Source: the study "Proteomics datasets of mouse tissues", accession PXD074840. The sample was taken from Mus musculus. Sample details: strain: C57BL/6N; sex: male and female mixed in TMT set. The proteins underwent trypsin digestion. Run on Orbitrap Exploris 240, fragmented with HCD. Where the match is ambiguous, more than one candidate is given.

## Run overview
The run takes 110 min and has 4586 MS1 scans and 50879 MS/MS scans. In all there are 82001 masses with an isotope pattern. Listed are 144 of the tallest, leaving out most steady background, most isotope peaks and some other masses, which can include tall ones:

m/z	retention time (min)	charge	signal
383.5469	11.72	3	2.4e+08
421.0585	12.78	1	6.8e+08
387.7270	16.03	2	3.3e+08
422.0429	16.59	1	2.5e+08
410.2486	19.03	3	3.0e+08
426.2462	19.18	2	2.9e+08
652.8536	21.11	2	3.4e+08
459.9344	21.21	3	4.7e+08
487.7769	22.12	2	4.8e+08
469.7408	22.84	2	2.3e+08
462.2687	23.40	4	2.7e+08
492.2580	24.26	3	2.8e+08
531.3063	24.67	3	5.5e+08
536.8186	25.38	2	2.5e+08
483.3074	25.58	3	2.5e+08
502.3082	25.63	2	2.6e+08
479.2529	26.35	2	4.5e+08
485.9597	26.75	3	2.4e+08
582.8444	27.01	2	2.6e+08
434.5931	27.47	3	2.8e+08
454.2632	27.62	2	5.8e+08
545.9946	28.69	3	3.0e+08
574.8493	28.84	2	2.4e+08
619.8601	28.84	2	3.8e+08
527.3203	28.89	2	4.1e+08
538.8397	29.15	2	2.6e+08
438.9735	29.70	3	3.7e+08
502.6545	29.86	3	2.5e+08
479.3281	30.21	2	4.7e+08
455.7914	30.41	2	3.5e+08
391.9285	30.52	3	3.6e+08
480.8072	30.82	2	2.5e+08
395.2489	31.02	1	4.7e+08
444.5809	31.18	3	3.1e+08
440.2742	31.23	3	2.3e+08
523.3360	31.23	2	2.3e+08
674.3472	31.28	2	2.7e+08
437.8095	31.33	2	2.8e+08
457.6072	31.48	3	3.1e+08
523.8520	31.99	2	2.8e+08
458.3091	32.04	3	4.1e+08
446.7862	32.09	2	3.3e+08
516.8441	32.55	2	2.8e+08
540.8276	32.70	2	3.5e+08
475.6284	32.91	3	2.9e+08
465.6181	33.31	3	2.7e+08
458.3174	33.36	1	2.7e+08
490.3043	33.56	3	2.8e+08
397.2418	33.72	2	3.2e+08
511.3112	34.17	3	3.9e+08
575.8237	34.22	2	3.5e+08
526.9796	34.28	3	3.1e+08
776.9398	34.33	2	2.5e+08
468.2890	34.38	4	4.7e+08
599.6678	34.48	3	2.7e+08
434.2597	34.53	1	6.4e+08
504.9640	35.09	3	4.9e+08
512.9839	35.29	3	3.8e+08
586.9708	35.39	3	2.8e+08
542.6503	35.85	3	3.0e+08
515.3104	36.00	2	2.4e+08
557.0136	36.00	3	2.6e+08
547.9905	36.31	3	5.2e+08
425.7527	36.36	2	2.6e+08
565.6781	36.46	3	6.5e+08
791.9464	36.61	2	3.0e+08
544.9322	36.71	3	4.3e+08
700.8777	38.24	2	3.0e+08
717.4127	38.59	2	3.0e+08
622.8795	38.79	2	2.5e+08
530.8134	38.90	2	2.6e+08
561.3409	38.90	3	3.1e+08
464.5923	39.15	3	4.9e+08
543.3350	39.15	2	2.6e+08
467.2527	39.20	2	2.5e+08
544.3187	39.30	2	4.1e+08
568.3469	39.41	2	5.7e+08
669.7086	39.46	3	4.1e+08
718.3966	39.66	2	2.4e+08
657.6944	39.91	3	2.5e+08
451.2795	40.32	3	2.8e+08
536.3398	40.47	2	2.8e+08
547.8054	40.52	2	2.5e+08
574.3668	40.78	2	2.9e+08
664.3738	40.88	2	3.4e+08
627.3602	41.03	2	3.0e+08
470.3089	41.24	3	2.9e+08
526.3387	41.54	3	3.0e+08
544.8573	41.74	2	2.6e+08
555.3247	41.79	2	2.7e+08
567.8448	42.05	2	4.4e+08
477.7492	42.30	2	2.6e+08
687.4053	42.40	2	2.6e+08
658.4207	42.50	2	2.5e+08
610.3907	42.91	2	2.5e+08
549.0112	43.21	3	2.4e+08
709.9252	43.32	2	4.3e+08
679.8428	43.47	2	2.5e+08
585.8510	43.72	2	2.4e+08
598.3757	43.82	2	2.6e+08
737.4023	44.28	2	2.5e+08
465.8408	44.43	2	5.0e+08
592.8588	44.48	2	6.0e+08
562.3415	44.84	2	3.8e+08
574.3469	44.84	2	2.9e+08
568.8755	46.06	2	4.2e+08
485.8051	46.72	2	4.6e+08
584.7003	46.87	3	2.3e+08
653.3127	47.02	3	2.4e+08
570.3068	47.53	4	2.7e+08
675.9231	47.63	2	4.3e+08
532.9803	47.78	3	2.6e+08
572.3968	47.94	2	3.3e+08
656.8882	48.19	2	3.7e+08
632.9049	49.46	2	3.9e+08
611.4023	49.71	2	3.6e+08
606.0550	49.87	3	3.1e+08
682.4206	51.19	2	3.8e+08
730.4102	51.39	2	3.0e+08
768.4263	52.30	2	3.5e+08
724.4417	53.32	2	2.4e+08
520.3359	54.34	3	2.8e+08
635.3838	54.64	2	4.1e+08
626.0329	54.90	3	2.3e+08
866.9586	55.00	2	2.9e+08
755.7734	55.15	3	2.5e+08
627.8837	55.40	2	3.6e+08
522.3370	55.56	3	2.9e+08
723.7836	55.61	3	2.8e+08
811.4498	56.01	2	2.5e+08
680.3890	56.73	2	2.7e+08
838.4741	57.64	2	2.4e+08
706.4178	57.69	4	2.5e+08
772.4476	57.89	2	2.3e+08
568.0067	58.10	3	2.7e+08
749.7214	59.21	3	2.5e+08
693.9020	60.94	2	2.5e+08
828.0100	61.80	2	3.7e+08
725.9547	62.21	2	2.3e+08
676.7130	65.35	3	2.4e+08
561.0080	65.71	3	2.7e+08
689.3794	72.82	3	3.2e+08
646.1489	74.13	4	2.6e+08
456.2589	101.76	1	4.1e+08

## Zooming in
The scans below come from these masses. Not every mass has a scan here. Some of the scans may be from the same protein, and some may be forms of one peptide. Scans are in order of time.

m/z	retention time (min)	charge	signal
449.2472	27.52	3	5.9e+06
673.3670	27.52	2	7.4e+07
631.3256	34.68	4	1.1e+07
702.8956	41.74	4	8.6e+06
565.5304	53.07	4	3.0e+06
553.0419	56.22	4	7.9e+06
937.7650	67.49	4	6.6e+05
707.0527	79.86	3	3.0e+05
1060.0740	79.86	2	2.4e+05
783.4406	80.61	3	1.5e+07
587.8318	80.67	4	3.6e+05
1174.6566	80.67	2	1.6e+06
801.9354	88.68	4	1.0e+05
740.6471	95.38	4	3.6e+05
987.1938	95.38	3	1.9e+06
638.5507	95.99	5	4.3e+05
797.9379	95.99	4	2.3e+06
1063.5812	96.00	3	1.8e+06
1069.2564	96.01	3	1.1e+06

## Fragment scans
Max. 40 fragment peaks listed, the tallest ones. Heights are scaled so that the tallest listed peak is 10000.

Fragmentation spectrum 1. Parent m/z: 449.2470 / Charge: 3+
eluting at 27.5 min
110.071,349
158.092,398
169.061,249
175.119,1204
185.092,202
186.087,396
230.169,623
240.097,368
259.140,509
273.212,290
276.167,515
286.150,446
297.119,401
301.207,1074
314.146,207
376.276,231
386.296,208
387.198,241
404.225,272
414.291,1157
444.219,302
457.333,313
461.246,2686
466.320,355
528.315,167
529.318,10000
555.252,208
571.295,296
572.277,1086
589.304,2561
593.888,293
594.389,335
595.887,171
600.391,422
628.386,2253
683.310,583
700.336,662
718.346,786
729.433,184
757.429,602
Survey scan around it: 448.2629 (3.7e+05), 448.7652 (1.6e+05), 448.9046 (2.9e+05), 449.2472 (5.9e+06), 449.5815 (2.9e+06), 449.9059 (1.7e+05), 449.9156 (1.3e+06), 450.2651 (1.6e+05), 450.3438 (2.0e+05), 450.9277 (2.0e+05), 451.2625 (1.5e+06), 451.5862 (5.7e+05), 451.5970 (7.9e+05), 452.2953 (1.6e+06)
Matches:
- [TMT6plex]-AIDVEQGQTR (confidence 99%)
Peak identities:
m/z 175.12: y_1
m/z 276.17: y_2
m/z 404.23: y_3
m/z 461.25: y_4
m/z 589.30: y_5
m/z 718.35: y_6
m/z 301.21: b_1
m/z 414.29: b_2
m/z 529.32: b_3
m/z 628.39: b_4
m/z 757.43: b_5
m/z 158.09: y_1-17
m/z 259.14: y_2-17
m/z 387.20: y_3-17
m/z 444.22: y_4-17
m/z 571.30: y_5-18
m/z 572.28: y_5-17
m/z 286.15: y_5-18(2+)
m/z 700.34: y_6-18
m/z 273.21: a_1
m/z 386.30: a_2
m/z 600.39: a_4
m/z 729.43: a_5
m/z 186.09: int QG
m/z 314.15: int QGQ
m/z 230.17: intact tag

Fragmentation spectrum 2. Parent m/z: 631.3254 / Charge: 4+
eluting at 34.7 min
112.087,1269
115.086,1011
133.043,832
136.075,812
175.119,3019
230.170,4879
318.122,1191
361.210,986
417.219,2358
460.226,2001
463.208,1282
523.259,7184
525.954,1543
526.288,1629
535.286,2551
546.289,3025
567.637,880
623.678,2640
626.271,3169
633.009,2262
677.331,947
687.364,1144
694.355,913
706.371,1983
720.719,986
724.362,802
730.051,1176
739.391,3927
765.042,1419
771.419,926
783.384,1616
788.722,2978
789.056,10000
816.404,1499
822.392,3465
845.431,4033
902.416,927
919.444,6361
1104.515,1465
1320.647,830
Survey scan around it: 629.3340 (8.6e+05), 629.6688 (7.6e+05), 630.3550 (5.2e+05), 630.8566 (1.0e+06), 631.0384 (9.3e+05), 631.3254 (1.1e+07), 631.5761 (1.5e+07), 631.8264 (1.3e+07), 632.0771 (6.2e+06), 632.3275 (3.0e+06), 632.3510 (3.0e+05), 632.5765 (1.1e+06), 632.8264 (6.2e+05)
Matches:
- [TMT6plex]-MGQMRPDNSK[TMT6plex]PPVYGAC[Carbamidomethyl]R (confidence 99%)
Peak identities:
m/z 175.12: y_1
m/z 463.21: y_4
m/z 626.27: y_5
m/z 822.39: y_7
m/z 919.44: y_8
m/z 460.23: y_8(2+)
m/z 739.39: y_11(2+)
m/z 845.43: y_13(2+)
m/z 361.21: b_1
m/z 546.29: b_3
m/z 677.33: b_4
m/z 417.22: b_5(2+)
m/z 523.26: b_7(2+)
m/z 535.29: b_10(3+)
m/z 567.64: b_11(3+)
m/z 633.01: b_13(3+)
m/z 687.36: b_14(3+)
m/z 706.37: b_15(3+)
m/z 730.05: b_16(3+)
m/z 318.12: y_2-17
m/z 902.42: y_8-17
m/z 816.40: b_5-17
m/z 771.42: int PDNSK[TMT6plex]
m/z 112.09: R-17 immonium
m/z 133.04: C(cam) immonium
m/z 136.08: Y immonium
m/z 230.17: intact tag

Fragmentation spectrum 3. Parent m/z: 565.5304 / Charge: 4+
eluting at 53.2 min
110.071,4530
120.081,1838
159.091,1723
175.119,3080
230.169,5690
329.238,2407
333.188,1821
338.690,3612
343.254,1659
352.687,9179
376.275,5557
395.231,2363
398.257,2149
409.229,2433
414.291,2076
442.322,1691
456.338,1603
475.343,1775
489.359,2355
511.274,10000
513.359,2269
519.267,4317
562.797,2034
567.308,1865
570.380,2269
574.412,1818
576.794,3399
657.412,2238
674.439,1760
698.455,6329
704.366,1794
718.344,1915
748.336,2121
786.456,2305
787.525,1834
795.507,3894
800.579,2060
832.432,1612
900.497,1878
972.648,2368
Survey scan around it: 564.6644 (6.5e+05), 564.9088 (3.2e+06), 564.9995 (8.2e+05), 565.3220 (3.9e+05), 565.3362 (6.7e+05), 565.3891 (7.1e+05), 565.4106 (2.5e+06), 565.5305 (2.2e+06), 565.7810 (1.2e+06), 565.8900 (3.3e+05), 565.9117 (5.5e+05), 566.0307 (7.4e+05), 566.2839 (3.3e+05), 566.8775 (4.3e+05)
Matches:
- [TMT6plex]-AHEHIFGMVLM[Oxidation]NDWSAR (confidence 95%)
Peak identities:
m/z 175.12: y_1
m/z 333.19: y_3
m/z 519.27: y_4
m/z 748.34: y_6
m/z 567.31: b_3
m/z 704.37: b_4
m/z 352.69: b_4(2+)
m/z 409.23: b_5(2+)
m/z 511.27: b_7(2+)
m/z 576.79: b_8(2+)
m/z 110.07: H immonium
m/z 120.08: F immonium
m/z 159.09: W immonium
m/z 230.17: intact tag

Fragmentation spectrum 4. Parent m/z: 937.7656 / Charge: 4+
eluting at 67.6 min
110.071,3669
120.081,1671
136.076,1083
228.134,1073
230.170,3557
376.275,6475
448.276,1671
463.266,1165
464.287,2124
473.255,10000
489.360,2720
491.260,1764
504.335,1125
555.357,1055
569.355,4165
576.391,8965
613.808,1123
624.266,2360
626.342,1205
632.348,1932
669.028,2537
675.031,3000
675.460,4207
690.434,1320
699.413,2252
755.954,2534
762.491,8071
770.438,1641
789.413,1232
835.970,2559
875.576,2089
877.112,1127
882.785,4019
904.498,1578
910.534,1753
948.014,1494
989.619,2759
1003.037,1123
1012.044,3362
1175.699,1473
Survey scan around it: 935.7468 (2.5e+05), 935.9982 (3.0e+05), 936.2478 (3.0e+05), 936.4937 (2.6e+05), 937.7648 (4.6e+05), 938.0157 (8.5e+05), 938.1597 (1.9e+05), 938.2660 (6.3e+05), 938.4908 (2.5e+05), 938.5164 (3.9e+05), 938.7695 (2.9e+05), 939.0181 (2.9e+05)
Matches:
- [TMT6plex]-QDPK[TMT6plex]PLPYLC[Carbamidomethyl]HSQPYTFDINLSVSLK[TMT6plex] (confidence 99%)
Peak identities:
m/z 376.28: y_1
m/z 489.36: y_2
m/z 576.39: y_3
m/z 675.46: y_4
m/z 762.49: y_5
m/z 875.58: y_6
m/z 989.62: y_7
m/z 473.26: b_2
m/z 464.29: b_4(2+)
m/z 569.36: b_6(2+)
m/z 699.41: b_8(2+)
m/z 755.95: b_9(2+)
m/z 835.97: b_10(2+)
m/z 904.50: b_11(2+)
m/z 948.01: b_12(2+)
m/z 632.35: b_12(3+)
m/z 1012.04: b_13(2+)
m/z 675.03: b_13(3+)
m/z 882.79: b_18(3+)
m/z 910.53: b_4-17
m/z 1003.04: b_13-18(2+)
m/z 228.13: int IN
m/z 624.27: int PYTFD
m/z 110.07: H immonium
m/z 120.08: F immonium
m/z 136.08: Y immonium
m/z 230.17: intact tag

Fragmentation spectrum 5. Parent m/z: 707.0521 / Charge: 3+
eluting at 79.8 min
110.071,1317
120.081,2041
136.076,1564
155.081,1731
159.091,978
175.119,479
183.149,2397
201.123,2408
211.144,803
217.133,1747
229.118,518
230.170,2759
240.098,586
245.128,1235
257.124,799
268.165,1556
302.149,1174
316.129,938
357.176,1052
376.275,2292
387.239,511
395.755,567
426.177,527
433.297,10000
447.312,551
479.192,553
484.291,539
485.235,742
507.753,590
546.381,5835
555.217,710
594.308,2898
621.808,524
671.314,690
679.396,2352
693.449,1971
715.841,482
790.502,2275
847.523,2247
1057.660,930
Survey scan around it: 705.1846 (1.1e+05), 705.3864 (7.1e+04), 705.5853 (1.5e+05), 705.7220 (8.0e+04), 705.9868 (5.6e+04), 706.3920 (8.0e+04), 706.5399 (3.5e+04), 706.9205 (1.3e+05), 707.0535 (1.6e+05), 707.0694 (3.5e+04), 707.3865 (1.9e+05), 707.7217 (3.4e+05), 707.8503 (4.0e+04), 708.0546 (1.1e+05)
Matches:
- DIQQWEYVPLGPFLGK[TMT6plex] (confidence 99%)
Peak identities:
m/z 376.28: y_1
m/z 433.30: y_2
m/z 546.38: y_3
m/z 693.45: y_4
m/z 790.50: y_5
m/z 395.76: y_5(2+)
m/z 847.52: y_6
m/z 1057.66: y_8
m/z 229.12: b_2
m/z 357.18: b_3
m/z 485.24: b_4
m/z 671.31: b_5
m/z 387.24: y_5-17(2+)
m/z 201.12: a_2
m/z 155.08: int GP
m/z 183.15: int PL-28
m/z 211.14: int PL
m/z 217.13: int PF-28
m/z 245.13: int PF
m/z 257.12: int QQ
m/z 268.17: int PLG
m/z 302.15: int GPF
m/z 316.13: int WE
m/z 479.19: int WEY
m/z 120.08: F immonium
m/z 136.08: Y immonium
m/z 159.09: W immonium
m/z 230.17: intact tag

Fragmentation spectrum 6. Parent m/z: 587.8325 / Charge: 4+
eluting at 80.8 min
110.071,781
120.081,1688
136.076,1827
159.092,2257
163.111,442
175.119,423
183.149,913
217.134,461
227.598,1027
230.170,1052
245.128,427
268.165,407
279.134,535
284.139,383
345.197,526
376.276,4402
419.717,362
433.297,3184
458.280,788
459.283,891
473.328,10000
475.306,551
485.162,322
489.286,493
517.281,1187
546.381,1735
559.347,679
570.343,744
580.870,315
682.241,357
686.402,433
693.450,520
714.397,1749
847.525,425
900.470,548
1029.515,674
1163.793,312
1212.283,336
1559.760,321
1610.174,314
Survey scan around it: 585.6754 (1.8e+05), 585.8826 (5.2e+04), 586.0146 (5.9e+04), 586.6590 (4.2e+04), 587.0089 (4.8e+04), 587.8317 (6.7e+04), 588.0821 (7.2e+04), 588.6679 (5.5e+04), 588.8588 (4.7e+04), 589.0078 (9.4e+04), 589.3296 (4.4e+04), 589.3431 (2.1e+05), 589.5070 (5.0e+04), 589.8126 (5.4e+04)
Compared with scan 5, this peptide measures about 229.17 Da heavier. The peaks in common include scan 5's y_1, y_2, y_3, y_4 and y_6. Shifted by that mass: that scan's b_2 to 458.28, b_4 to 714.40, b_5 to 900.47.
Matches:
- [TMT6plex]-DIQQWEYVPLGPFLGK[TMT6plex] (confidence 99%)
Peak identities:
m/z 376.28: y_1
m/z 433.30: y_2
m/z 546.38: y_3
m/z 693.45: y_4
m/z 847.53: y_6
m/z 345.20: b_1
m/z 458.28: b_2
m/z 714.40: b_4
m/z 900.47: b_5
m/z 1029.52: b_6
m/z 686.40: a_4
m/z 217.13: int PF-28
m/z 245.13: int PF
m/z 268.17: int PLG
m/z 120.08: F immonium
m/z 136.08: Y immonium
m/z 159.09: W immonium
m/z 230.17: intact tag

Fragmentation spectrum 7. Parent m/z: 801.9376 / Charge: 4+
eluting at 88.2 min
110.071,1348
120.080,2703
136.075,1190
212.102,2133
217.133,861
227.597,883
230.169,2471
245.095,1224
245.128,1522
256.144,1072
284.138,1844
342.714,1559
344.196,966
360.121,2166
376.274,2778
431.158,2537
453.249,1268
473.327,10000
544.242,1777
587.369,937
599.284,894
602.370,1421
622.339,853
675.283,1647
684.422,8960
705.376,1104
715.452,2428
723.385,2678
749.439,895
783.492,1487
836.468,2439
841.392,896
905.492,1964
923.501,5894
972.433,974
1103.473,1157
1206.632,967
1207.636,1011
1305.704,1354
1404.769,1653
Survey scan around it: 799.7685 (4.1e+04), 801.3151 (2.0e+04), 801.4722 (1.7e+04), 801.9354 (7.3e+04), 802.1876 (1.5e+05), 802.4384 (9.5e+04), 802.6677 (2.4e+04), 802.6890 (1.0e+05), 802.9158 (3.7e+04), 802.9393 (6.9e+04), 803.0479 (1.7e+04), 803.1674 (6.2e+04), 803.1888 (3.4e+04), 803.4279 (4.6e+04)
Matches:
- [TMT6plex]-SFGTTISPWVVPMDALM[Oxidation]PFVVPNPK[TMT6plex] (confidence 55%)
- [TMT6plex]-SFGTTISPWVVPM[Oxidation]DALMPFVVPNPK[TMT6plex] (confidence 40%)
The doubt is over which residue is modified.
Peak identities for the first candidate:
m/z 376.27: y_1
m/z 473.33: y_2
m/z 587.37: y_3
m/z 684.42: y_4
m/z 342.71: y_4(2+)
m/z 783.49: y_5
m/z 622.34: b_4
m/z 723.39: b_5
m/z 836.47: b_6
m/z 923.50: b_7
m/z 1206.63: b_9
m/z 1305.70: b_10
m/z 1404.77: b_11
m/z 705.38: b_5-18
m/z 905.49: b_7-18
m/z 212.10: int PN
m/z 217.13: int PF-28
m/z 245.10: int M[Oxidation]P
m/z 245.13: int PF
m/z 256.14: int PW-28
m/z 284.14: int PW
m/z 344.20: int PFV
m/z 675.28: int PMDALM[Oxidation]
m/z 120.08: F immonium
m/z 230.17: intact tag
m/z 1207.64: b_9+i

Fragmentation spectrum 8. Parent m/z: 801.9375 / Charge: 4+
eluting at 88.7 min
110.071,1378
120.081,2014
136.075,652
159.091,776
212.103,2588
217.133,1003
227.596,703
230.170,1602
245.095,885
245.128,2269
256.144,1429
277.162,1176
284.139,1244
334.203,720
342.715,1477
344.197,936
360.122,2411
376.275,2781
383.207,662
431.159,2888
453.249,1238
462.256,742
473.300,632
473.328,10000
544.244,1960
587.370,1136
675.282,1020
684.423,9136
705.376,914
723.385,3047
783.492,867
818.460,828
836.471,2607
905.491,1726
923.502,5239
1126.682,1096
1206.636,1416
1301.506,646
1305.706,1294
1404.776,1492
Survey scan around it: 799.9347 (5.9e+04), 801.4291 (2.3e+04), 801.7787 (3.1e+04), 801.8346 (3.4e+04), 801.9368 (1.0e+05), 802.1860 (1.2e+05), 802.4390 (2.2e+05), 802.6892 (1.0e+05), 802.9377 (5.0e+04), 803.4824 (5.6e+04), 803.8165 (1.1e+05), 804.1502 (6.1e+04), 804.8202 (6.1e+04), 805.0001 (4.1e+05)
Matches:
- [TMT6plex]-SFGTTISPWVVPMDALM[Oxidation]PFVVPNPK[TMT6plex] (confidence 55%)
- [TMT6plex]-SFGTTISPWVVPM[Oxidation]DALMPFVVPNPK[TMT6plex] (confidence 45%)
The doubt is over which residue is modified.
Peak identities for the first candidate:
m/z 376.28: y_1
m/z 473.33: y_2
m/z 587.37: y_3
m/z 684.42: y_4
m/z 342.72: y_4(2+)
m/z 783.49: y_5
m/z 1126.68: y_8
m/z 723.39: b_5
m/z 836.47: b_6
m/z 923.50: b_7
m/z 1206.64: b_9
m/z 1305.71: b_10
m/z 1404.78: b_11
m/z 334.20: y_4-17(2+)
m/z 705.38: b_5-18
m/z 818.46: b_6-18
m/z 905.49: b_7-18
m/z 212.10: int PN
m/z 217.13: int PF-28
m/z 245.10: int M[Oxidation]P
m/z 245.13: int PF
m/z 256.14: int PW-28
m/z 284.14: int PW
m/z 344.20: int PFV
m/z 383.21: int PWV
m/z 675.28: int PMDALM[Oxidation]
m/z 120.08: F immonium
m/z 159.09: W immonium
m/z 230.17: intact tag

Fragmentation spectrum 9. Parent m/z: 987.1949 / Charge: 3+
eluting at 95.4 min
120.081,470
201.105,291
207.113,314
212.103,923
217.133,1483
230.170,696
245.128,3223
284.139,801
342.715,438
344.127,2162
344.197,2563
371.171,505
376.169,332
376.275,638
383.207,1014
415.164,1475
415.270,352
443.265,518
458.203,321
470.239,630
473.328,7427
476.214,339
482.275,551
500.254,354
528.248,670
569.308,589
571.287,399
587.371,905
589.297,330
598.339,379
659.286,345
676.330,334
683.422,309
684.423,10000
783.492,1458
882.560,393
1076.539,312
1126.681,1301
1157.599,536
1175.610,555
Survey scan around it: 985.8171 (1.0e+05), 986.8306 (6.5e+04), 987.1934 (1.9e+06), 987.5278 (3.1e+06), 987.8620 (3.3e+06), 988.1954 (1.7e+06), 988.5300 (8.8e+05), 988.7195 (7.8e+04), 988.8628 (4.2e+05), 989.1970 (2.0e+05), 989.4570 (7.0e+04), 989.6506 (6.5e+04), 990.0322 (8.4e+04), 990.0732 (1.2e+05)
Matches:
- SFGTTISPWVVPMDALMPFVVPNPK[TMT6plex] (confidence 90%)
Peak identities:
m/z 376.28: y_1
m/z 473.33: y_2
m/z 587.37: y_3
m/z 684.42: y_4
m/z 342.72: y_4(2+)
m/z 783.49: y_5
m/z 882.56: y_6
m/z 1126.68: y_8
m/z 1076.54: b_10
m/z 1175.61: b_11
m/z 476.21: b_5-18
m/z 589.30: b_6-18
m/z 676.33: b_7-18
m/z 1157.60: b_11-18
m/z 207.11: a_2
m/z 212.10: int PN
m/z 217.13: int PF-28
m/z 245.13: int PF
m/z 284.14: int PW
m/z 344.13: int PMD
m/z 344.20: int PFV
m/z 371.17: int SPW
m/z 376.17: int MPF
m/z 383.21: int PWV
m/z 415.16: int PMDA
m/z 443.27: int PFVV
m/z 470.24: int SPWV
m/z 482.28: int PWVV
m/z 528.25: int PMDAL
m/z 659.29: int PMDALM
m/z 120.08: F immonium
m/z 230.17: intact tag

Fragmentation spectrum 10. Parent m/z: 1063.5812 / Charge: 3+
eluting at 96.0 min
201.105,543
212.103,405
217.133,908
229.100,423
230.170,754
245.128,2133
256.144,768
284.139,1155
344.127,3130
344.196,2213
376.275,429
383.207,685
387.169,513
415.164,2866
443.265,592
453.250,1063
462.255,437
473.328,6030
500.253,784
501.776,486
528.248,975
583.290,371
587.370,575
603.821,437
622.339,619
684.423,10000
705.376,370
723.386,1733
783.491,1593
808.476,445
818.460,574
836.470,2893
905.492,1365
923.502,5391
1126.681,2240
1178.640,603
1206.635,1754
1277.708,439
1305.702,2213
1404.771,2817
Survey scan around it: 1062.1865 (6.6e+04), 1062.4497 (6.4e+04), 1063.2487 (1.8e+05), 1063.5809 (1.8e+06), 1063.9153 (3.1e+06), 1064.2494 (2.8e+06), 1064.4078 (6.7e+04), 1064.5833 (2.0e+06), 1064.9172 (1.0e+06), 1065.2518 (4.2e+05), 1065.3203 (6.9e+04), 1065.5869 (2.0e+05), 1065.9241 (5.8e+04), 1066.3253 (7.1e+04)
Compared with scan 9, this peptide measures about 229.16 Da heavier. The peaks in common include that scan's y_1, y_2, y_3, y_4, y_5 and y_8. Moved by the same mass: scan 9's b_10 to 1305.70, b_11 to 1404.77.
Matches:
- [TMT6plex]-SFGTTISPWVVPMDALMPFVVPNPK[TMT6plex] (confidence 99%)
Peak identities:
m/z 376.28: y_1
m/z 473.33: y_2
m/z 587.37: y_3
m/z 684.42: y_4
m/z 783.49: y_5
m/z 1126.68: y_8
m/z 622.34: b_4
m/z 723.39: b_5
m/z 836.47: b_6
m/z 923.50: b_7
m/z 1206.64: b_9
m/z 1305.70: b_10
m/z 1404.77: b_11
m/z 705.38: b_5-18
m/z 818.46: b_6-18
m/z 905.49: b_7-18
m/z 808.48: a_6
m/z 1178.64: a_9
m/z 1277.71: a_10
m/z 201.11: int PM-28
m/z 212.10: int PN
m/z 217.13: int PF-28
m/z 229.10: int PM
m/z 245.13: int PF
m/z 256.14: int PW-28
m/z 284.14: int PW
m/z 344.13: int PMD
m/z 344.20: int PFV
m/z 383.21: int PWV
m/z 415.16: int PMDA
m/z 443.27: int PFVV
m/z 528.25: int PMDAL
m/z 230.17: intact tag

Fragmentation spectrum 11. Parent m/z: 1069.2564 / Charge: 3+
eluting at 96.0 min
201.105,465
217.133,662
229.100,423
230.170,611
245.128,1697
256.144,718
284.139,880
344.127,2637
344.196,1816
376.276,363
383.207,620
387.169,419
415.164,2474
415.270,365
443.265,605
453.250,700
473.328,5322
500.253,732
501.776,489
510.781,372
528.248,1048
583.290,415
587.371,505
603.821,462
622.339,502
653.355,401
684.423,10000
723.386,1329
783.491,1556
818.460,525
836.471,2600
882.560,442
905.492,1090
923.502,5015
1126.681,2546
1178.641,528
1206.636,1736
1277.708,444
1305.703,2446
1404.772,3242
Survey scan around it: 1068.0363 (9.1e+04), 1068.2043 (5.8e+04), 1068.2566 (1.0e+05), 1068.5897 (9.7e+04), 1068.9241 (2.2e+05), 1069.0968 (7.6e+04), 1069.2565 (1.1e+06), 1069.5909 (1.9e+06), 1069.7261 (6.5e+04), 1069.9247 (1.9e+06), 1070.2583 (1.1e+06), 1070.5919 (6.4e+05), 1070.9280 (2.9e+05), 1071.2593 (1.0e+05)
Matches:
- [TMT6plex]-SFGTTISPWVVPMDALM[Oxidation]PFVVPNPK[TMT6plex] at M+1 (confidence 60%)
- [TMT6plex]-SFGTTISPWVVPM[Oxidation]DALMPFVVPNPK[TMT6plex] at M+1 (confidence 30%)
The doubt is over which residue is modified.
Peak identities for the first candidate:
m/z 376.28: y_1
m/z 473.33: y_2
m/z 587.37: y_3
m/z 684.42: y_4
m/z 783.49: y_5
m/z 882.56: y_6
m/z 1126.68: y_8
m/z 622.34: b_4
m/z 723.39: b_5
m/z 836.47: b_6
m/z 923.50: b_7
m/z 1206.64: b_9
m/z 1305.70: b_10
m/z 1404.77: b_11
m/z 818.46: b_6-18
m/z 905.49: b_7-18
m/z 1178.64: a_9
m/z 1277.71: a_10
m/z 201.11: int PM-28
m/z 217.13: int PF-28
m/z 229.10: int PM
m/z 245.13: int PF
m/z 256.14: int PW-28
m/z 284.14: int PW
m/z 344.13: int PMD
m/z 344.20: int PFV
m/z 383.21: int PWV
m/z 415.16: int PMDA
m/z 443.27: int PFVV
m/z 528.25: int PMDAL
m/z 230.17: intact tag

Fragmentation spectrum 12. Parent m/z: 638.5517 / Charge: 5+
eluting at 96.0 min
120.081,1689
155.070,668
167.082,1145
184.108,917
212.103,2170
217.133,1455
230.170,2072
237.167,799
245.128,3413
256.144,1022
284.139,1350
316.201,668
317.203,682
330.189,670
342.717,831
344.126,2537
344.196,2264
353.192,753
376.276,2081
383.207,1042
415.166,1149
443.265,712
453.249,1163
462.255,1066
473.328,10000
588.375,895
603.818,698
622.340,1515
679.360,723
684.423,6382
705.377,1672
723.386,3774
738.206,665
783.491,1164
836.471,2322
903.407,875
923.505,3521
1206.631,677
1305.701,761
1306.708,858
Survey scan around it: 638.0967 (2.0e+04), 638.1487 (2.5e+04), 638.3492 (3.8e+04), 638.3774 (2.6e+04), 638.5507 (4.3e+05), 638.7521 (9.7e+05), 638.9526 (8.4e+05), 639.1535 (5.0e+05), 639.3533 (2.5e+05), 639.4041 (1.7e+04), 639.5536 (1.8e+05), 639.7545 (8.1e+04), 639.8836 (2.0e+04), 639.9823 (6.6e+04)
The same neutral mass as scan 10, in a different charge state and at about the same time. The peaks in common include that scan's b_6, b_7, b_9, b_10, y_1, y_2, y_4 and y_5.
Matches:
- [TMT6plex]-SFGTTISPWVVPMDALMPFVVPNPK[TMT6plex] (confidence 90%)
Peak identities:
m/z 376.28: y_1
m/z 473.33: y_2
m/z 237.17: y_2(2+)
m/z 684.42: y_4
m/z 342.72: y_4(2+)
m/z 783.49: y_5
m/z 317.20: b_1
m/z 622.34: b_4
m/z 723.39: b_5
m/z 836.47: b_6
m/z 923.51: b_7
m/z 1206.63: b_9
m/z 1305.70: b_10
m/z 705.38: b_5-18
m/z 184.11: int PN-28
m/z 212.10: int PN
m/z 217.13: int PF-28
m/z 245.13: int PF
m/z 256.14: int PW-28
m/z 284.14: int PW
m/z 344.13: int PMD
m/z 344.20: int PFV
m/z 383.21: int PWV
m/z 415.17: int PMDA
m/z 443.27: int PFVV
m/z 120.08: F immonium
m/z 230.17: intact tag
m/z 1306.71: b_10+i

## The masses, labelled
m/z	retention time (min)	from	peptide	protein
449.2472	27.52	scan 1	[TMT6plex]-AIDVEQGQTR	Fah
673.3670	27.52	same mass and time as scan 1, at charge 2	[TMT6plex]-AIDVEQGQTR	Fah
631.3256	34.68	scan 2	[TMT6plex]-MGQMRPDNSK[TMT6plex]PPVYGAC[Carbamidomethyl]R	Fah
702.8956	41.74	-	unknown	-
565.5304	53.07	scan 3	[TMT6plex]-AHEHIFGMVLM[Oxidation]NDWSAR	Fah
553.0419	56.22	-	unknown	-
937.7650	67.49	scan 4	[TMT6plex]-QDPK[TMT6plex]PLPYLC[Carbamidomethyl]HSQPYTFDINLSVSLK[TMT6plex]	Fah
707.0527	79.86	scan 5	DIQQWEYVPLGPFLGK[TMT6plex]	Fah
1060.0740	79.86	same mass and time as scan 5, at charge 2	DIQQWEYVPLGPFLGK[TMT6plex]	Fah
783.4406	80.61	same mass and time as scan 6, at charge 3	[TMT6plex]-DIQQWEYVPLGPFLGK[TMT6plex]	Fah
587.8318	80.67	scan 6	[TMT6plex]-DIQQWEYVPLGPFLGK[TMT6plex]	Fah
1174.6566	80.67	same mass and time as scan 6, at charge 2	[TMT6plex]-DIQQWEYVPLGPFLGK[TMT6plex]	Fah
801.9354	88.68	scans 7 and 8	[TMT6plex]-SFGTTISPWVVPMDALM[Oxidation]PFVVPNPK[TMT6plex] (site uncertain)	Fah
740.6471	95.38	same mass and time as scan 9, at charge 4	SFGTTISPWVVPMDALMPFVVPNPK[TMT6plex]	Fah
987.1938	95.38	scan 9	SFGTTISPWVVPMDALMPFVVPNPK[TMT6plex]	Fah
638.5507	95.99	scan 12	[TMT6plex]-SFGTTISPWVVPMDALMPFVVPNPK[TMT6plex]	Fah
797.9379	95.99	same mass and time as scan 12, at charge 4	[TMT6plex]-SFGTTISPWVVPMDALMPFVVPNPK[TMT6plex]	Fah
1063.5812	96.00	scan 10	[TMT6plex]-SFGTTISPWVVPMDALMPFVVPNPK[TMT6plex]	Fah
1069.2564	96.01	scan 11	[TMT6plex]-SFGTTISPWVVPMDALM[Oxidation]PFVVPNPK[TMT6plex] at M+1 (site uncertain)	Fah

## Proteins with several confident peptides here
- Scans 1, 2, 3, 4, 5, 6, 7, 8, 9, 10, 11 and 12: 6 peptides of Fumarylacetoacetase (Fah, P35505). These scans cover residues 177-194, 221-304 and 372-381 of its 419 residues.